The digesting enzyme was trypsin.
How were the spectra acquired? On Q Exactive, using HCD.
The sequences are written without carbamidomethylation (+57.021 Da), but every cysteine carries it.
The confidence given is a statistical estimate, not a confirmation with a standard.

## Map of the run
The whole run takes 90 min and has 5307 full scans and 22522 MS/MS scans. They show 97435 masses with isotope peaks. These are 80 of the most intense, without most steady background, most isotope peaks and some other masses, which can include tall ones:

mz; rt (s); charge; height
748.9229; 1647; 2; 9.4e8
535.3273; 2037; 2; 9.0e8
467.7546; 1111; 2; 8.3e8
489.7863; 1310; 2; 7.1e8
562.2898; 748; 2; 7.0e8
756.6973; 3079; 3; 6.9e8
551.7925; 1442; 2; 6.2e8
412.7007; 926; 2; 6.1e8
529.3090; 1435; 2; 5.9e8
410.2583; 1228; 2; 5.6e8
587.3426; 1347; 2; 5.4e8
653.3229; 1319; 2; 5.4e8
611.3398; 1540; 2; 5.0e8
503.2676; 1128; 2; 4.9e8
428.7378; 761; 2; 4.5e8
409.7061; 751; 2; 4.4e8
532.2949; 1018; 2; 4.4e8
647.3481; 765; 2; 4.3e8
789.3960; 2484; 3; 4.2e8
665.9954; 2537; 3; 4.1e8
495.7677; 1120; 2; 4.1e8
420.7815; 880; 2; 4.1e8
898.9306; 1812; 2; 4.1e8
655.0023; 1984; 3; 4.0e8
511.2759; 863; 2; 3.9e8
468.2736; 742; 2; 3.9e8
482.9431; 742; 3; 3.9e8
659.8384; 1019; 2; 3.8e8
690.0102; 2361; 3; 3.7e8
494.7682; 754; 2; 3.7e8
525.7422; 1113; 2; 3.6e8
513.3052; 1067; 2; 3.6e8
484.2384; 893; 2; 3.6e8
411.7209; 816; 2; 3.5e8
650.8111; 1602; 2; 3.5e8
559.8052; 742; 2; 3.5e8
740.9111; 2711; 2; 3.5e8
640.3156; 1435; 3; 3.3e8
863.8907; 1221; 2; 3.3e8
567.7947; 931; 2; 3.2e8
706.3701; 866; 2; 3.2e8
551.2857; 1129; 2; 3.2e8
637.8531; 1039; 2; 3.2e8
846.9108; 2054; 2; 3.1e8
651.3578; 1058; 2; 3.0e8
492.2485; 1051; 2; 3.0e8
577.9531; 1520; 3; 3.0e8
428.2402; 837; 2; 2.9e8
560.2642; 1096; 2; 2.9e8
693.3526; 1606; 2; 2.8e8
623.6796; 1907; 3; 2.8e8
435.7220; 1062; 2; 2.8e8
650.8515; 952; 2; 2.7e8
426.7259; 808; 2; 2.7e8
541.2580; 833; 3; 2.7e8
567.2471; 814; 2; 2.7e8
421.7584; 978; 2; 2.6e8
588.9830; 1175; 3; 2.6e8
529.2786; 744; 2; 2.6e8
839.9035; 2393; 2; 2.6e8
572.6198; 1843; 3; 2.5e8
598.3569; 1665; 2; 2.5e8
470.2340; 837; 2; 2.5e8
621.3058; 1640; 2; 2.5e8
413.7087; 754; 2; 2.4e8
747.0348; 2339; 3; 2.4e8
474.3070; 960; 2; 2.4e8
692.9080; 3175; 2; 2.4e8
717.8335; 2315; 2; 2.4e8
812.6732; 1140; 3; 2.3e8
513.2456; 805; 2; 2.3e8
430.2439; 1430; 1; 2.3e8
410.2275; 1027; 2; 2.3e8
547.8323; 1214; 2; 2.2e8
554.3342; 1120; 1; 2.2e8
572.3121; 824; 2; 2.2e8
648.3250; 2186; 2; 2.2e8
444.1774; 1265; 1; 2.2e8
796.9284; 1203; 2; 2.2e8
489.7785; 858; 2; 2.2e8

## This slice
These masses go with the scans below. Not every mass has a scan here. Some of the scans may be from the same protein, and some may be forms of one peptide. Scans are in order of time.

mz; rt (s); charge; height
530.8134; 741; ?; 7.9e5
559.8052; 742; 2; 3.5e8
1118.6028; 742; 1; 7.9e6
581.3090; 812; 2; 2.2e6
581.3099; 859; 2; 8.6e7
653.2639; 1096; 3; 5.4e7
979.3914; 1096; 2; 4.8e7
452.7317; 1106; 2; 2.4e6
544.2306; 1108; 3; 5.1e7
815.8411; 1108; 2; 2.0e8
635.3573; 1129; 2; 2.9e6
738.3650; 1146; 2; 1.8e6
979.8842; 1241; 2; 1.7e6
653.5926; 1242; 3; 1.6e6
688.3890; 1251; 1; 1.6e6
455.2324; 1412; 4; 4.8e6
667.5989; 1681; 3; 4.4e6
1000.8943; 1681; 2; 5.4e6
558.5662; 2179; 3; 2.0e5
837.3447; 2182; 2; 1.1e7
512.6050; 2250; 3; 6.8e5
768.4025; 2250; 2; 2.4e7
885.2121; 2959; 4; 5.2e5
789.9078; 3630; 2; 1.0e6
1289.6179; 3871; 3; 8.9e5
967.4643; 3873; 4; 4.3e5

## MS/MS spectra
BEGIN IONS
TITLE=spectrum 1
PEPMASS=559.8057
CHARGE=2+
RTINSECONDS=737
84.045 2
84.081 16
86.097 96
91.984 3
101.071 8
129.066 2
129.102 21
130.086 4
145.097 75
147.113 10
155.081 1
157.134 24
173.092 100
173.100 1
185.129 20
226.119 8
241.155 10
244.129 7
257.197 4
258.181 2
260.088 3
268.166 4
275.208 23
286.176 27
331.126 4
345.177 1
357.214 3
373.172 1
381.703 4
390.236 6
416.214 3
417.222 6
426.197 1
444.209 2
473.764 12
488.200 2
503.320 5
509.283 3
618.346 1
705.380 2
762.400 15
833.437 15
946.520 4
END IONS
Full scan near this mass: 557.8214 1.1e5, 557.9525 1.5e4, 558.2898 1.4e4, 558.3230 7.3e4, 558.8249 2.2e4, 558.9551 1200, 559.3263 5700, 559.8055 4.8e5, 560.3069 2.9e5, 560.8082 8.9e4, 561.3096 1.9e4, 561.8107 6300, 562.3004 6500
Hits:
#1 TALAGSDIDKK 99%
Fragment annotation:
  173.092 b2
  86.097 Imm-L/I
  145.097 a2
  286.176 b3
  157.134 internal AL-CO
  275.208 y2
  129.102 y1-H2O
  185.129 internal AL
  84.081 Imm-K-NH3
  833.437 y8
  762.400 y7
  473.764 y9²⁺
  147.113 y1
  101.071 internal AG-CO
  244.129 internal DK
  390.236 y3
  417.222 y8²⁺
  503.320 y4
  130.086 y1-NH3
  946.520 y9
  381.703 y7²⁺
  331.126 internal AGSD
  268.166 b3-H2O
  257.197 y2-H2O
  260.088 internal GSD
  509.283 y10²⁺
  357.214 b4
  129.066 internal AG
  258.181 a3
  705.380 y6
  618.346 y5
  155.081 b2-H2O
  373.172 internal GSDI

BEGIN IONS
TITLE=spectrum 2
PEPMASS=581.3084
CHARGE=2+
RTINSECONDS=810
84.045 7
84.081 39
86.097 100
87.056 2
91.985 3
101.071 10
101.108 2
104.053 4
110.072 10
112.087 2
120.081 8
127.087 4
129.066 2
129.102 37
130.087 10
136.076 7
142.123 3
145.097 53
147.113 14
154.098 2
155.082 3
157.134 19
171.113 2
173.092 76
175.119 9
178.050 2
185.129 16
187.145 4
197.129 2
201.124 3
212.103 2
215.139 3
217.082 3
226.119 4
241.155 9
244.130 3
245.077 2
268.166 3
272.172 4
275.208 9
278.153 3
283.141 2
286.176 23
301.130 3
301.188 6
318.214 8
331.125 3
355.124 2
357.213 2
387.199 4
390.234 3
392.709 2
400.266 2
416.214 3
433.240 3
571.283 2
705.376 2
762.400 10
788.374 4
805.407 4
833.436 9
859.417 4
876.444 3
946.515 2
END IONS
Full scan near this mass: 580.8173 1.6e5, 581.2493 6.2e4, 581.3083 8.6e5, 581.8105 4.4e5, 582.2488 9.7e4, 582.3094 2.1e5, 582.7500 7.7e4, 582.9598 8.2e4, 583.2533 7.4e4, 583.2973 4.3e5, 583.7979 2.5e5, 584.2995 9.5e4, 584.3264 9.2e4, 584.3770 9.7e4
Relative to scan 1, this peptide measures about 43.01 Da heavier. The peaks in common include that scan's b2, b3, b4 and y1. Moved by the same mass: scan 1's y2 to 318.214, y3 to 433.240, y7 to 805.407, y8 to 876.444.
Hits:
#1 TALAGSDIDK[Carbamyl]K 90%
Fragment annotation:
  86.097 Imm-L/I
  173.092 b2
  145.097 a2
  84.081 Imm-K-NH3
  129.102 y1-H2O
  286.176 b3
  157.134 internal AL-CO
  185.129 internal AL
  147.113 y1
  130.087 y1-NH3
  101.071 internal AG-CO
  318.214 y2
  301.188 y2-NH3
  859.417 y8-NH3
  788.374 y7-NH3
  805.407 y7
  155.082 b2-H2O
  876.444 y8
  433.240 y3
  331.125 internal AGSD
  416.214 y3-NH3
  268.166 b3-H2O
  101.108 Imm-K
  129.066 internal AG
  357.213 b4

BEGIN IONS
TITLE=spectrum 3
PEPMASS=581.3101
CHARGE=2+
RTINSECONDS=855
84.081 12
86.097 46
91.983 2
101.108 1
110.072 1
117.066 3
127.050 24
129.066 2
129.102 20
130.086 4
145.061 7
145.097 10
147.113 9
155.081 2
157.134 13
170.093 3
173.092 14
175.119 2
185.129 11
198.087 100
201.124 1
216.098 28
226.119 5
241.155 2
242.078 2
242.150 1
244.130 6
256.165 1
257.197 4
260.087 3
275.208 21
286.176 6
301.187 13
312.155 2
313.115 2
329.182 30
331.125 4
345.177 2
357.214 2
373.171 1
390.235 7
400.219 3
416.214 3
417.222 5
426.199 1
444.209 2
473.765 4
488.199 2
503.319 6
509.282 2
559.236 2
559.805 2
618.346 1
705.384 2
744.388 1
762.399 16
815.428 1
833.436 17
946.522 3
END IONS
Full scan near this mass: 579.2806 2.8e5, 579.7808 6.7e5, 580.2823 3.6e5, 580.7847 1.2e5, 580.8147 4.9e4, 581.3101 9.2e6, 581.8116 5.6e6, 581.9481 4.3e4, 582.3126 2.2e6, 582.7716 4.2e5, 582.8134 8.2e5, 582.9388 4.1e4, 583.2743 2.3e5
Compared with scan 1, this peptide measures about 43.01 Da heavier. The peaks in common include that scan's y5, y6, y7, y8, y8²⁺, y9, y9²⁺ and y10²⁺. Moved by the same mass: scan 1's b2 to 216.098, b3 to 329.182, b4 to 400.219.
Hits:
#1 [Carbamyl]-TALAGSDIDKK 90%
Fragment annotation:
  198.087 b2-H2O
  86.097 Imm-L/I
  329.182 b3
  216.098 b2
  275.208 y2
  129.102 y1-H2O
  833.436 y8
  762.399 y7
  301.187 a3
  157.134 internal AL-CO
  84.081 Imm-K-NH3
  185.129 internal AL
  147.113 y1
  145.061 b1
  390.235 y3
  503.319 y4
  244.130 internal DK
  417.222 y8²⁺
  331.125 internal AGSD
  473.765 y9²⁺
  257.197 y2-H2O
  130.086 y1-NH3
  260.087 internal GSD
  400.219 b4
  117.066 a1
  946.522 y9
  705.384 y6
  509.282 y10²⁺
  242.078 internal GSD-H2O
  129.066 internal AG
  357.214 internal IDK
  744.388 y7-H2O
  618.346 y5
  242.150 internal LAG
  101.108 Imm-K
  256.165 internal ALA
  815.428 y8-H2O
  373.171 internal GSDI

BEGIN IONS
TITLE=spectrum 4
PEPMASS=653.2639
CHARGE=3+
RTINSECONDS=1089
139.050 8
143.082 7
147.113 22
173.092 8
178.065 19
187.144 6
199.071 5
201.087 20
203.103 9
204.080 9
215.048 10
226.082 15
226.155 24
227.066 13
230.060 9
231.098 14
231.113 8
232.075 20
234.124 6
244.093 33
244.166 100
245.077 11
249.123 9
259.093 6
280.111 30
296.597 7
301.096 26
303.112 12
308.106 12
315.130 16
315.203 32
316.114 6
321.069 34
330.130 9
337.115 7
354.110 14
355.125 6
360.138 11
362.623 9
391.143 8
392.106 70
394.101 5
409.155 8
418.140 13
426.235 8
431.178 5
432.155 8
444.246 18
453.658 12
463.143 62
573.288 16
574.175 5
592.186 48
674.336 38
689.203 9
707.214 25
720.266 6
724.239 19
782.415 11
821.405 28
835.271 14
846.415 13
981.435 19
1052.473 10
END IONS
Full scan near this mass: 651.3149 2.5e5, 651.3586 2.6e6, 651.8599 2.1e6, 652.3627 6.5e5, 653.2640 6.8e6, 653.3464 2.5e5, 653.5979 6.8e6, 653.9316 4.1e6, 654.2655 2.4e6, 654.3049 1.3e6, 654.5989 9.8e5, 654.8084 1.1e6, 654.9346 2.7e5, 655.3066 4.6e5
Hits:
#1 CCAAEDQAACFTEEAPK 99%
Fragment annotation:
  244.166 y2
  392.106 b3
  463.143 b4
  592.186 b5
  674.336 y6
  321.069 b2
  244.093 internal DQ
  315.203 y3
  280.111 internal CF-CO
  821.405 y7
  707.214 b6
  226.155 y2-H2O
  147.113 y1
  201.087 internal AE
  232.075 internal CA
  981.435 y8
  444.246 y4
  315.130 internal DQA
  573.288 y5
  231.098 internal TE
  835.271 b7
  227.066 internal ED-H2O
  308.106 internal CF
  303.112 internal CAA
  360.138 internal TEE
  245.077 internal ED
  1052.473 y9
  249.123 internal FT
  203.103 internal TE-CO
  330.130 internal EEA
  689.203 b6-H2O
  204.080 internal CA-CO
  432.155 internal CAAE
  409.155 internal CFT
  173.092 internal AE-CO
  231.113 internal FT-H2O
  391.143 internal CFT-H2O
  426.235 y4-H2O
  143.082 internal AA
  316.114 internal AED
  259.093 internal EE
  574.175 b5-H2O
  431.178 internal TEEA

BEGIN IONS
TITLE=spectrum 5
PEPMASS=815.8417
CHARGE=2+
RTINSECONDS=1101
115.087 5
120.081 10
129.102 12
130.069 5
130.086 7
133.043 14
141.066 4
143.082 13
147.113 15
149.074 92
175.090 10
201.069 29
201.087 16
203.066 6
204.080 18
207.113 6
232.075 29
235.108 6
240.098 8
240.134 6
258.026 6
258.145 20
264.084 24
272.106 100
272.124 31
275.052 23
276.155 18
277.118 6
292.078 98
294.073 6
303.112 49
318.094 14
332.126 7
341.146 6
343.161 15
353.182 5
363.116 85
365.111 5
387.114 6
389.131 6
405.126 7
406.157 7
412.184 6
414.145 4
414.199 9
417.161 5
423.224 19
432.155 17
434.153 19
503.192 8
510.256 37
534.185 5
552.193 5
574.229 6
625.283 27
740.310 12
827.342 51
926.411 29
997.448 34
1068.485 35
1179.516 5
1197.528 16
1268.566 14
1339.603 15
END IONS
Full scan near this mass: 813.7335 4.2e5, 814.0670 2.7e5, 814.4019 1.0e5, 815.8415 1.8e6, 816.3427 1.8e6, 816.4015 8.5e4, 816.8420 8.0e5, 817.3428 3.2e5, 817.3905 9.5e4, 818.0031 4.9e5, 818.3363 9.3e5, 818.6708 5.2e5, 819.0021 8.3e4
Hits:
#1 MCAAEAAVSDDSFEK 99%
Fragment annotation:
  292.078 b2
  363.116 b3
  827.342 y7
  303.112 internal CAA
  510.256 y4
  1068.485 y10
  997.448 y9
  272.124 internal AAE
  926.411 y8
  232.075 internal CA
  625.283 y5
  264.084 a2
  258.145 y2-H2O
  434.153 b4
  423.224 y3
  276.155 y2
  204.080 internal CA-CO
  432.155 internal CAAE
  1197.528 y11
  201.087 internal AE
  1339.603 y13
  343.161 internal AAEA
  147.113 y1
  318.094 internal SDD
  133.043 Imm-C(cam)
  1268.566 y12
  143.082 internal AA
  740.310 y6
  129.102 y1-H2O
  120.081 Imm-F
  405.126 internal SDDS
  130.086 y1-NH3
  406.157 a4
  277.118 internal FE
  207.113 internal SF-CO
  235.108 internal SF
  203.066 internal SD
  1179.516 y11-H2O
  115.087 internal AA-CO
  417.161 internal VSDD

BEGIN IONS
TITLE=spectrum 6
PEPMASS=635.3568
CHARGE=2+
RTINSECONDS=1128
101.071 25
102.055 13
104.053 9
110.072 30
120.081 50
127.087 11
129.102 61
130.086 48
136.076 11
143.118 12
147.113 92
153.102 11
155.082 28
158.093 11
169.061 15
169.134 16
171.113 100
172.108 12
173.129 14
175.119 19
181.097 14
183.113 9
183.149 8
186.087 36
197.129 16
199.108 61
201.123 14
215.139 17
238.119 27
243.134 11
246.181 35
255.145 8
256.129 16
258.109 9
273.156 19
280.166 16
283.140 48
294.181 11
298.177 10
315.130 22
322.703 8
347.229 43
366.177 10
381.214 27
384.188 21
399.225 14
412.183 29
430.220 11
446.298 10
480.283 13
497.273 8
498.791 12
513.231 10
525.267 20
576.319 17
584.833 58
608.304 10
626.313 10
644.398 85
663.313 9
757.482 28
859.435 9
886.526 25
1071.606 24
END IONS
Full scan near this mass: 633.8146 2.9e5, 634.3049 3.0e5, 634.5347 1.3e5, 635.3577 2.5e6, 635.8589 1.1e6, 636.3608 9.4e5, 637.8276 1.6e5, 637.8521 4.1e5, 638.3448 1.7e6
Hits:
#1 TPGQELPTVTVK 99%
Fragment annotation:
  171.113 a2
  147.113 y1
  644.398 y6
  199.108 b2
  129.102 y1-H2O
  584.833 y11²⁺
  130.086 y1-NH3
  283.140 internal PGQ
  347.229 y3
  186.087 internal GQ
  246.181 y2
  412.183 internal PGQE
  155.082 internal PG
  757.482 y7
  238.119 b3-H2O
  886.526 y8
  101.071 Imm-Q
  1071.606 y10
  315.130 internal GQE
  384.188 b4
  525.267 internal PGQEL
  576.319 y11-NH3²⁺
  215.139 internal EL-CO
  256.129 b3
  280.166 internal PTV-H2O
  399.225 internal PTVT
  181.097 b2-H2O
  173.129 internal TV-CO
  201.123 internal TV
  102.055 Imm-E
  498.791 y9-H2O²⁺
  243.134 internal EL
  127.087 internal PG-CO
  158.093 internal GQ-CO
  446.298 y4
  608.304 b6-H2O
  513.231 b5
  298.177 internal PTV
  626.313 b6
  366.177 b4-H2O
  183.113 internal TV-H2O
  258.109 internal QE
  322.703 y6²⁺

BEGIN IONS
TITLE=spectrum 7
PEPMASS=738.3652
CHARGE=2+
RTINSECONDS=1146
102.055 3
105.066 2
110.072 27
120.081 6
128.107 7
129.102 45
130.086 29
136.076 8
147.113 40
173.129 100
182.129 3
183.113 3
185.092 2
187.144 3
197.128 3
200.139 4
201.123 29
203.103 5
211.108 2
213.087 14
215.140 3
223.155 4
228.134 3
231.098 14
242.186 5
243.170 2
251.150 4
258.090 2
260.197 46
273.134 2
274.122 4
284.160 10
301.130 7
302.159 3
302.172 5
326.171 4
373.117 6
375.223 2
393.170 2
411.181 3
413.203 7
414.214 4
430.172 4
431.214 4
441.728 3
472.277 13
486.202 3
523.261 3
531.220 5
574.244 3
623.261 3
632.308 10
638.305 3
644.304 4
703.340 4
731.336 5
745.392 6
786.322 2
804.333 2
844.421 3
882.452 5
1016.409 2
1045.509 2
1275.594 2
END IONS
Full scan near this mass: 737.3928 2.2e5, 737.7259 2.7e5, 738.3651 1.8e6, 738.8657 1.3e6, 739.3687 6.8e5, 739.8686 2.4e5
Hits:
#1 SLTEYHICPDLK 50%
#2 SITEYHICPDLK 50%
Fragment annotation for the first candidate:
  173.129 a2
  260.197 y2
  129.102 y1-H2O
  147.113 y1
  130.086 y1-NH3
  201.123 b2
  110.072 Imm-H
  231.098 internal TE
  213.087 internal PD
  472.277 y4
  632.308 y5
  284.160 b3-H2O
  136.076 Imm-Y
  413.203 b4-H2O
  301.130 internal YH
  745.392 y6
  373.117 internal CPD
  203.103 internal TE-CO
  242.186 y2-H2O
  531.220 internal TEYH
  882.452 y7
  302.172 b3
  731.336 b6
  251.150 internal HI
  223.155 internal HI-CO
  326.171 internal PDL
  274.122 internal IC
  430.172 internal EYH
  431.214 b4
  703.340 a6
  414.214 internal YHI
  486.202 internal ICPD
  102.055 Imm-E
  844.421 b7
  197.128 internal LT-H2O
  215.140 internal LT
  523.261 y8²⁺
  411.181 internal HIC
  187.144 internal LT-CO
  574.244 internal YHIC
  441.728 y7²⁺
  638.305 y10²⁺
  183.113 b2-H2O
  1045.509 y8
  273.134 internal YH-CO
  1275.594 y10
  185.092 internal PD-CO
  375.223 y3
  258.090 internal CP
  243.170 y2-NH3

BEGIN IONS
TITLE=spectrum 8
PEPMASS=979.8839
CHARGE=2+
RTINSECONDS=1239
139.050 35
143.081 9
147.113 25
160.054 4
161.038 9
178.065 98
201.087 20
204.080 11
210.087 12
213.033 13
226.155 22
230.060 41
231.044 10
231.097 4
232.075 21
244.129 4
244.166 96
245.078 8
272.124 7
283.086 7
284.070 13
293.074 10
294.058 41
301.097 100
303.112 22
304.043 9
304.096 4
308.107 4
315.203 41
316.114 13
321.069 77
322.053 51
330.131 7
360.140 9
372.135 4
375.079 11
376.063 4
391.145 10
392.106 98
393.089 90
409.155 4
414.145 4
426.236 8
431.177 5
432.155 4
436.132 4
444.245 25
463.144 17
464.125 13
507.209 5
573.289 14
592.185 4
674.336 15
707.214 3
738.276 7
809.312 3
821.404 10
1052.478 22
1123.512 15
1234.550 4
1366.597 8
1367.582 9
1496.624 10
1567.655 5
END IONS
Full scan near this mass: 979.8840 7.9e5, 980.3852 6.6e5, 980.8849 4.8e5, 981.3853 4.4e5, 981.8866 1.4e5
Relative to scan 4, the neutral mass is about 0.98 Da heavier. Shared peaks include that scan's y1, y2, y3, y4, y5, y6, y7 and y9.
Hits:
#1 CCAAEDQ[Deamidated]AACFTEEAPK 99%
Fragment annotation:
  392.106 b3
  244.166 y2
  321.069 b2
  315.203 y3
  147.113 y1
  444.245 y4
  226.155 y2-H2O
  303.112 internal CAA
  1052.478 y9
  463.144 b4
  1123.512 y10
  674.336 y6
  573.289 y5
  316.114 internal AED
  1496.624 y13
  293.074 a2
  821.404 y7
  391.145 internal CFT-H2O
  1367.582 y12
  360.140 internal TEE
  426.236 y4-H2O
  272.124 internal AAE
  330.131 internal EEA
  1567.655 y14
  431.177 internal TEEA
  507.209 internal FTEE
  432.155 internal CAAE
  1234.550 y11-H2O
  409.155 internal CFT
  592.185 b5
  707.214 b6

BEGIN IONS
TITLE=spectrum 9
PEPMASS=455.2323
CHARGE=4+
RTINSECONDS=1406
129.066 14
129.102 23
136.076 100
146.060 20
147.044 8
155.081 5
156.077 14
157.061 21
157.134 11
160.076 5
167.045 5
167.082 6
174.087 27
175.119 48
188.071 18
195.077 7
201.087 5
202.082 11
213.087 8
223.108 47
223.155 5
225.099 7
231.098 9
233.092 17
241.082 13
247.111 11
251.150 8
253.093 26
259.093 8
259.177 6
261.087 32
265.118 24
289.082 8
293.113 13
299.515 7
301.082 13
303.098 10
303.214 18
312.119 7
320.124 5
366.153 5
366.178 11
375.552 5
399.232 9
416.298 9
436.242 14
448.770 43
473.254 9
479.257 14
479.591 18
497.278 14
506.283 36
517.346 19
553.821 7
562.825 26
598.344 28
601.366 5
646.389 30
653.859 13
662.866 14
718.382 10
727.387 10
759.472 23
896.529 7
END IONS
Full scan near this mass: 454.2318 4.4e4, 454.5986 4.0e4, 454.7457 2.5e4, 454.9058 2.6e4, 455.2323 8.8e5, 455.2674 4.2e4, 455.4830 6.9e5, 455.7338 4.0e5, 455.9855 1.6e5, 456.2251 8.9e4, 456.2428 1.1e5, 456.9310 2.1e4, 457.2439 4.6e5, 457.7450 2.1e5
Hits:
#1 NSYEEALDHLETLKR 70%
#2 NSYEEAIDHLETLKR 25%
Fragment annotation for the first candidate:
  136.076 Imm-Y
  175.119 y1
  448.770 y7²⁺
  506.283 y8²⁺
  646.389 y5
  598.344 y10²⁺
  174.087 a2
  253.093 internal DH
  562.825 y9²⁺
  265.118 internal YE-CO
  759.472 y6
  517.346 y4
  303.214 y2
  662.866 y11²⁺
  497.278 y8-H2O²⁺
  293.113 internal YE
  241.082 internal EE-H2O
  653.859 y11-H2O²⁺
  366.178 internal LDH
  202.082 b2
  718.382 y12-H2O²⁺
  727.387 y12²⁺
  231.098 internal ET
  416.298 y3
  399.232 y10³⁺
  259.093 internal EE
  213.087 internal ET-H2O
  251.150 internal HL
  896.529 y7
  553.821 y9-H2O²⁺
  225.099 internal DH-CO
  299.515 y7³⁺
  259.177 y4²⁺
  375.552 y9³⁺
  223.155 internal HL-CO
  201.087 internal EA

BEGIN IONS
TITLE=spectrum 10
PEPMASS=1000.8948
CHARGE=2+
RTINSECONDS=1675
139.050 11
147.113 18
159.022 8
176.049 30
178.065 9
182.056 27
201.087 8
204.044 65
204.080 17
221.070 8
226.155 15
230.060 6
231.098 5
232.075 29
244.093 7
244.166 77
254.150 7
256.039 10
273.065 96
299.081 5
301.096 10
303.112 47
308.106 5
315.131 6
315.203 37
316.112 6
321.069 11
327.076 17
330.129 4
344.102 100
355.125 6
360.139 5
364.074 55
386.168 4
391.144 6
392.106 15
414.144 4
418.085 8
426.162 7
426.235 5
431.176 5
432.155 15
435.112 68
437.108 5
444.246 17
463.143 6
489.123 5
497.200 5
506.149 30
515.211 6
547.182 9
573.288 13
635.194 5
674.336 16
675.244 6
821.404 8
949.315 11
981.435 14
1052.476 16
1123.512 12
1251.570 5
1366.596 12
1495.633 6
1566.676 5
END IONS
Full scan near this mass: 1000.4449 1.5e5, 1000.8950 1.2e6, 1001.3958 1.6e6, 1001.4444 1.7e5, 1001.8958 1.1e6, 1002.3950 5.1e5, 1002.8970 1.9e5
Against scan 4, this peptide measures about 43.01 Da heavier. The peaks in common include scan 4's y2, y3, y4, y5, y6, y7, y8 and y9. Moved by the same mass: that scan's b2 to 364.074, b3 to 435.112, b4 to 506.149, b5 to 635.194.
Hits:
#1 [Carbamyl]-CCAAEDQAACFTEEAPK 90%
Fragment annotation:
  244.166 y2
  435.112 b3
  204.044 b1
  364.074 b2
  303.112 internal CAA
  315.203 y3
  506.149 b4
  176.049 a1
  232.075 internal CA
  147.113 y1
  444.246 y4
  204.080 internal CA-CO
  674.336 y6
  1052.476 y9
  226.155 y2-H2O
  432.155 internal CAAE
  981.435 y8
  573.288 y5
  1123.512 y10
  1366.596 y12
  949.315 b8
  821.404 y7
  201.087 internal AE
  244.093 internal DQ
  1495.633 y13
  315.131 internal DQA
  316.112 internal AED
  1566.676 y14
  635.194 b5
  360.139 internal TEE
  308.106 internal CF
  231.098 internal TE
  1251.570 y11
  426.235 y4-H2O
  431.176 internal TEEA
  330.129 internal EEA
  386.168 internal DQAA

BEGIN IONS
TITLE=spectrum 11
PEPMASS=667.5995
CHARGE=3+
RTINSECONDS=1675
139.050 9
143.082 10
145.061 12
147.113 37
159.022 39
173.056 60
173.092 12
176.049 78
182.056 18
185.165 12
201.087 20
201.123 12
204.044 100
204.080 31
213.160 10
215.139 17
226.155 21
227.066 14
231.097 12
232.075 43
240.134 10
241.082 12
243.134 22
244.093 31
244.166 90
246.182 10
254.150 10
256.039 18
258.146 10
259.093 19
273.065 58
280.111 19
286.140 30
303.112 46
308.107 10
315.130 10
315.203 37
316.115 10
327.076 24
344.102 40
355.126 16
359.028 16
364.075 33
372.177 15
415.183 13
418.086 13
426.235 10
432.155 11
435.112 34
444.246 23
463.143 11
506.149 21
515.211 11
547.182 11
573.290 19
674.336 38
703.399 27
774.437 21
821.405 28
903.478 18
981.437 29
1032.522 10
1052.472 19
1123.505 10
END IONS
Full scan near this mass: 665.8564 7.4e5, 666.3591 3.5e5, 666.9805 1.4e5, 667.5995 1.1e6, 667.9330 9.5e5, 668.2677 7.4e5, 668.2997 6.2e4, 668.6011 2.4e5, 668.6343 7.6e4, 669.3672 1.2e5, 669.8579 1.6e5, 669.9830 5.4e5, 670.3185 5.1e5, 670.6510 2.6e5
The same neutral mass as scan 10, at another charge and at about the same time. Recurring here: scan 10's y3, y4, y5, y6, y7, y8, y9 and y10.
Hits:
#1 [Carbamyl]-CCAAEDQAACFTEEAPK 90%
Fragment annotation:
  204.044 b1
  244.166 y2
  176.049 a1
  303.112 internal CAA
  674.336 y6
  147.113 y1
  315.203 y3
  435.112 b3
  364.075 b2
  981.437 y8
  821.405 y7
  444.246 y4
  506.149 b4
  226.155 y2-H2O
  1052.472 y9
  573.290 y5
  432.155 internal CAAE
  316.115 internal AED
  315.130 internal DQA
  1123.505 y10
  426.235 y4-H2O

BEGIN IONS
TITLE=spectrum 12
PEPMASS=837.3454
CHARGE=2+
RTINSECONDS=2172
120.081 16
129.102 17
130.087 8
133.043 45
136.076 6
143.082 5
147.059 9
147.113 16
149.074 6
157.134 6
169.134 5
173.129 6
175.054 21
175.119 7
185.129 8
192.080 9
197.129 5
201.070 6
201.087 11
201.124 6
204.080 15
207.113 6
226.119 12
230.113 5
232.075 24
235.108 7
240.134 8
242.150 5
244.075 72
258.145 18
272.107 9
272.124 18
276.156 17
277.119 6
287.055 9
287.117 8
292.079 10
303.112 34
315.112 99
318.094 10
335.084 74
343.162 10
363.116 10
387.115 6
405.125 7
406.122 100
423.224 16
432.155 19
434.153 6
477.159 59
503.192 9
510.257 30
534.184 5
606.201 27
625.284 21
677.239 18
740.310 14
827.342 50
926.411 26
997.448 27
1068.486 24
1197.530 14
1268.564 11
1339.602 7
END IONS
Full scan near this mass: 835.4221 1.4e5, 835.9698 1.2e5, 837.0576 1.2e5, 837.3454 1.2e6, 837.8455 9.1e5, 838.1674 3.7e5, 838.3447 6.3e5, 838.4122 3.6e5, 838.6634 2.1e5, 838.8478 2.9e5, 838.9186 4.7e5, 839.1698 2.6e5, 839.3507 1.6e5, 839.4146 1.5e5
Against scan 5, the neutral mass is about 43.01 Da heavier. Recurring here: scan 5's y6, y7, y8, y9, y10, y11, y12 and y13. Shifted by that mass: scan 5's b2 to 335.084, b3 to 406.122, b4 to 477.159.
Hits:
#1 [Carbamyl]-MCAAEAAVSDDSFEK 90%
Fragment annotation:
  406.122 b3
  335.084 b2
  477.159 b4
  827.342 y7
  133.043 Imm-C(cam)
  303.112 internal CAA
  510.257 y4
  606.201 b5
  997.448 y9
  926.411 y8
  1068.486 y10
  232.075 internal CA
  175.054 b1
  625.284 y5
  432.155 internal CAAE
  258.145 y2-H2O
  272.124 internal AAE
  677.239 b6
  276.156 y2
  129.102 y1-H2O
  423.224 y3
  147.113 y1
  120.081 Imm-F
  204.080 internal CA-CO
  740.310 y6
  1197.530 y11
  201.087 internal AE
  1268.564 y12
  318.094 internal SDD
  343.162 internal AAEA
  147.059 a1
  130.087 y1-NH3
  405.125 internal SDDS
  1339.602 y13
  235.108 internal SF
  207.113 internal SF-CO
  277.119 internal FE
  242.150 internal AAV
  143.082 internal AA

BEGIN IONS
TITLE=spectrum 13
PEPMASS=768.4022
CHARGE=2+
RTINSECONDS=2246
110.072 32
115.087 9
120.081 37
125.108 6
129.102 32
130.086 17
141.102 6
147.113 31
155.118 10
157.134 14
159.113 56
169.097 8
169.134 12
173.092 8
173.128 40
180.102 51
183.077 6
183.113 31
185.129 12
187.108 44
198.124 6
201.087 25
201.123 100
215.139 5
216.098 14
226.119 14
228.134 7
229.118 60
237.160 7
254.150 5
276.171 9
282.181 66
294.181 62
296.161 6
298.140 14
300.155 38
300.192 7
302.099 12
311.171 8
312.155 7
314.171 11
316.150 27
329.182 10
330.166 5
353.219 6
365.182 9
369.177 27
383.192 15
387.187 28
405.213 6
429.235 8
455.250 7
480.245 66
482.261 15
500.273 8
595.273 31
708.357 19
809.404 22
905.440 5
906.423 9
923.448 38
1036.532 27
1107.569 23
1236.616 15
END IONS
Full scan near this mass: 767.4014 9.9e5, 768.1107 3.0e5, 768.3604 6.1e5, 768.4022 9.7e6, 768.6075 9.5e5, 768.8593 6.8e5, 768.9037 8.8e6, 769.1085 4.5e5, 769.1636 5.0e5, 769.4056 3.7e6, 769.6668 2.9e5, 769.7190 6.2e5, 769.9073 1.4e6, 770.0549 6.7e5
Hits:
#1 LSVEALNTLDGEFK 99%
Fragment annotation:
  201.123 b2
  282.181 b3-H2O
  480.245 y4
  294.181 y2
  229.118 internal VE
  159.113 internal SV-CO
  187.108 internal SV
  173.128 a2
  300.155 internal VEA
  923.448 y8
  120.081 Imm-F
  129.102 y1-H2O
  595.273 y5
  183.113 b2-H2O
  147.113 y1
  387.187 internal SVEA
  1036.532 y9
  316.150 internal SVE
  201.087 internal EA
  1107.569 y10
  809.404 y7
  708.357 y6
  130.086 y1-NH3
  482.261 b5-H2O
  1236.616 y11
  157.134 internal AL-CO
  298.140 internal SVE-H2O
  216.098 internal NT
  185.129 internal AL
  302.099 internal DGE
  314.171 internal EAL
  329.182 internal LNT
  276.171 y2-H2O
  906.423 y8-NH3
  173.092 internal EA-CO
  311.171 internal LNT-H2O
  169.097 internal SV-H2O
  500.273 b5
  429.235 b4
  300.192 b3
  228.134 internal LN
  312.155 internal TLD-H2O
  296.161 internal EAL-H2O
  405.213 y3-H2O
  183.077 internal EA-H2O
  215.139 internal TL
  905.440 y8-H2O
  330.166 internal TLD

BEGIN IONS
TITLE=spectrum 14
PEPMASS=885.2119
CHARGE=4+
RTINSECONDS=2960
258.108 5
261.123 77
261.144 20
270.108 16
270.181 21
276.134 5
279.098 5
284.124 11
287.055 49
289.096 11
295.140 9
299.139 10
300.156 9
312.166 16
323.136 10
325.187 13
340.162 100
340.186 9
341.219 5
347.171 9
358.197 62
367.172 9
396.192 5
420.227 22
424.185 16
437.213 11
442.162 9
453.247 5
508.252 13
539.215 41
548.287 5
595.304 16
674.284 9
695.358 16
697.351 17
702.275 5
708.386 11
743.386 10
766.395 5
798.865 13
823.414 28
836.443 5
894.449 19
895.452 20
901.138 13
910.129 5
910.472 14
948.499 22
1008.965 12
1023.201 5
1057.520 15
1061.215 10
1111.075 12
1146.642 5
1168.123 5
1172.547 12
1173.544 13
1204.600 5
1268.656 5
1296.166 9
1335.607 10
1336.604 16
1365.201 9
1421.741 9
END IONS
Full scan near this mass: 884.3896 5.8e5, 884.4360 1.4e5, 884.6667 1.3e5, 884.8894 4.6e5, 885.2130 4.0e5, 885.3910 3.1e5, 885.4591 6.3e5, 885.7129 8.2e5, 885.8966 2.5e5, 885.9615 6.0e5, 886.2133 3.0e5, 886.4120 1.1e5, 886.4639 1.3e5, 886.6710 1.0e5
Hits:
#1 KVNIQCPIECLRPELLADALAEGHIPQNPLE 90%
Fragment annotation:
  358.197 y3
  823.414 b7-NH3
  261.144 y2
  697.351 y6
  910.472 b24³⁺+i
  325.187 b3-NH3
  1111.075 b19²⁺
  743.386 b6
  340.186 y3-H2O
  1296.166 b23²⁺
  1204.600 y11
  910.129 b24³⁺

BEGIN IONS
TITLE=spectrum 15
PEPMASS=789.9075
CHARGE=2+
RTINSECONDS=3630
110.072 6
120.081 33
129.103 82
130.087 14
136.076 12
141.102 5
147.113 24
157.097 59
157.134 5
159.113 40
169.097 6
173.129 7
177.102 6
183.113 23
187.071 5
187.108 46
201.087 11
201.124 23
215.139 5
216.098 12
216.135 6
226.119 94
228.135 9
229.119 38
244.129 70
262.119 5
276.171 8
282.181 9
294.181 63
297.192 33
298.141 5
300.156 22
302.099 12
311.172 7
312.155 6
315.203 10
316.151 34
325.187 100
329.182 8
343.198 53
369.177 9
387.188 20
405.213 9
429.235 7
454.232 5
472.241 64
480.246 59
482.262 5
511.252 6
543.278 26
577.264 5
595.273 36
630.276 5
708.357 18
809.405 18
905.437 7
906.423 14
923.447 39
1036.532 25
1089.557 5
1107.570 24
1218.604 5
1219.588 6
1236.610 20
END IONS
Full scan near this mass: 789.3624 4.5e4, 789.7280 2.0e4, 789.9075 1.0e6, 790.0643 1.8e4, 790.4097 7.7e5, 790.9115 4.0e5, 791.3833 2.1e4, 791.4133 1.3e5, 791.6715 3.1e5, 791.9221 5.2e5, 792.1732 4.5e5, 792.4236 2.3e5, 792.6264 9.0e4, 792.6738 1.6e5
Compared with scan 13, the neutral mass is about 43.01 Da heavier. Shared peaks include that scan's y4, y5, y6, y7, y8, y9, y10 and y11. Moved by the same mass: scan 13's b2 to 244.129, b3 to 343.198, b4 to 472.241, b5 to 543.278.
Hits:
#1 [Carbamyl]-LSVEALNTLDGEFK 90%
Fragment annotation:
  325.187 b3-H2O
  226.119 b2-H2O
  129.103 a1
  244.129 b2
  472.241 b4
  294.181 y2
  480.246 y4
  157.097 b1
  343.198 b3
  187.108 internal SV
  159.113 internal SV-CO
  923.447 y8
  229.119 internal VE
  595.273 y5
  316.151 internal SVE
  120.081 Imm-F
  543.278 b5
  1036.532 y9
  147.113 y1
  1107.570 y10
  201.124 internal VE-CO
  300.156 internal VEA
  387.188 internal SVEA
  1236.610 y11
  708.357 y6
  809.405 y7
  130.087 y1-NH3
  906.423 y8-NH3
  216.098 internal NT
  302.099 internal DGE
  201.087 internal EA
  315.203 a3
  228.135 internal LN
  405.213 y3-H2O
  276.171 y2-H2O
  329.182 internal LNT
  905.437 y8-H2O
  311.172 internal LNT-H2O
  216.135 a2
  1219.588 y11-NH3
  169.097 internal SV-H2O
  1218.604 y11-H2O
  215.139 internal TL
  1089.557 y10-H2O
  454.232 b4-H2O
  187.071 internal GE
  577.264 y5-H2O
  298.141 internal SVE-H2O

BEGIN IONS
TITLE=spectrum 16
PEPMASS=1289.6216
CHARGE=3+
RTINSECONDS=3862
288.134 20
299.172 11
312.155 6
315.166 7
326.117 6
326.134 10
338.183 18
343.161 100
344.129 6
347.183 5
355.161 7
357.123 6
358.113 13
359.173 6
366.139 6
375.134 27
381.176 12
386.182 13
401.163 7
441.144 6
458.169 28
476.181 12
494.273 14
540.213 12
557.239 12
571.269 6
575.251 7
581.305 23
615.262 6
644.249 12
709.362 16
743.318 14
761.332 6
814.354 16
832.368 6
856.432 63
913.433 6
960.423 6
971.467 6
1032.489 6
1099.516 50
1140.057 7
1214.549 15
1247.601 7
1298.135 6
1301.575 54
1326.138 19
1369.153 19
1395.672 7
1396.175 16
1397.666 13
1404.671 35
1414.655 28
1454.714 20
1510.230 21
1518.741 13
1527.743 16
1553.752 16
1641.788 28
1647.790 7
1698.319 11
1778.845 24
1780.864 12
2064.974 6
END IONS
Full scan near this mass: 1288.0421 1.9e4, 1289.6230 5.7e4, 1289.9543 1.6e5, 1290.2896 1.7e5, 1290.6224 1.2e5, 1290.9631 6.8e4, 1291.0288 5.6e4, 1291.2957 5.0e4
Hits:
#1 VNEMTWAQVASGVTDLTGEVHNLISDQDFQSGVYR 99%
Fragment annotation:
  343.161 b3
  856.432 y7
  1301.575 y11
  1099.516 y9
  1404.671 y26²⁺
  1414.655 y12
  1641.788 y14
  375.134 internal NEM
  1778.845 y15
  581.305 y5
  288.134 internal TW
  1369.153 y25²⁺
  338.183 y2
  814.354 b7-H2O
  1553.752 y29²⁺
  709.362 y6
  1396.175 y26-NH3²⁺
  1527.743 y13
  1214.549 y10
  743.318 b6-H2O
  494.273 y4
  386.182 internal WAQ
  557.239 b5-H2O
  476.181 internal NEMT
  299.172 internal AQV
  326.134 b3-NH3
  1247.601 y22²⁺
  1395.672 y26-H2O²⁺
  575.251 b5
  315.166 a3
  1032.489 y18²⁺
  832.368 b7
  761.332 b6
  357.123 internal NEM-H2O
  971.467 y8
  960.423 b8
  359.173 internal TWA

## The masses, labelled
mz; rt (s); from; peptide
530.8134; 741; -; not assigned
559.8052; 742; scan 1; TALAGSDIDKK
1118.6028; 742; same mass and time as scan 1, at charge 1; TALAGSDIDKK
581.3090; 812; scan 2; TALAGSDIDK[Carbamyl]K
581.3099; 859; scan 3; [Carbamyl]-TALAGSDIDKK
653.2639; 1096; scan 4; CCAAEDQAACFTEEAPK
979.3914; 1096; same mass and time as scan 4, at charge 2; CCAAEDQAACFTEEAPK
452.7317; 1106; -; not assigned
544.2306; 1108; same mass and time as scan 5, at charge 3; MCAAEAAVSDDSFEK
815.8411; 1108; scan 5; MCAAEAAVSDDSFEK
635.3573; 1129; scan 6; TPGQELPTVTVK
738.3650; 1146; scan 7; SLTEYHICPDLK (I or L uncertain)
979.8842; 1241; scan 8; CCAAEDQ[Deamidated]AACFTEEAPK
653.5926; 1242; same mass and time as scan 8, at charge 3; CCAAEDQ[Deamidated]AACFTEEAPK
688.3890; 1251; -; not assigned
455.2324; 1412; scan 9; NSYEEALDHLETLKR (I or L uncertain)
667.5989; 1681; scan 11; [Carbamyl]-CCAAEDQAACFTEEAPK
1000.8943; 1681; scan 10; [Carbamyl]-CCAAEDQAACFTEEAPK
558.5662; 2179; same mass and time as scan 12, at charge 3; [Carbamyl]-MCAAEAAVSDDSFEK
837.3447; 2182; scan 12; [Carbamyl]-MCAAEAAVSDDSFEK
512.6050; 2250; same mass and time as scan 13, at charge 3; LSVEALNTLDGEFK
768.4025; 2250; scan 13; LSVEALNTLDGEFK
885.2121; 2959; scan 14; KVNIQCPIECLRPELLADALAEGHIPQNPLE
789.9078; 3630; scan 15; [Carbamyl]-LSVEALNTLDGEFK
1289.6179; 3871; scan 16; VNEMTWAQVASGVTDLTGEVHNLISDQDFQSGVYR
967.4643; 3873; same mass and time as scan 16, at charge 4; VNEMTWAQVASGVTDLTGEVHNLISDQDFQSGVYR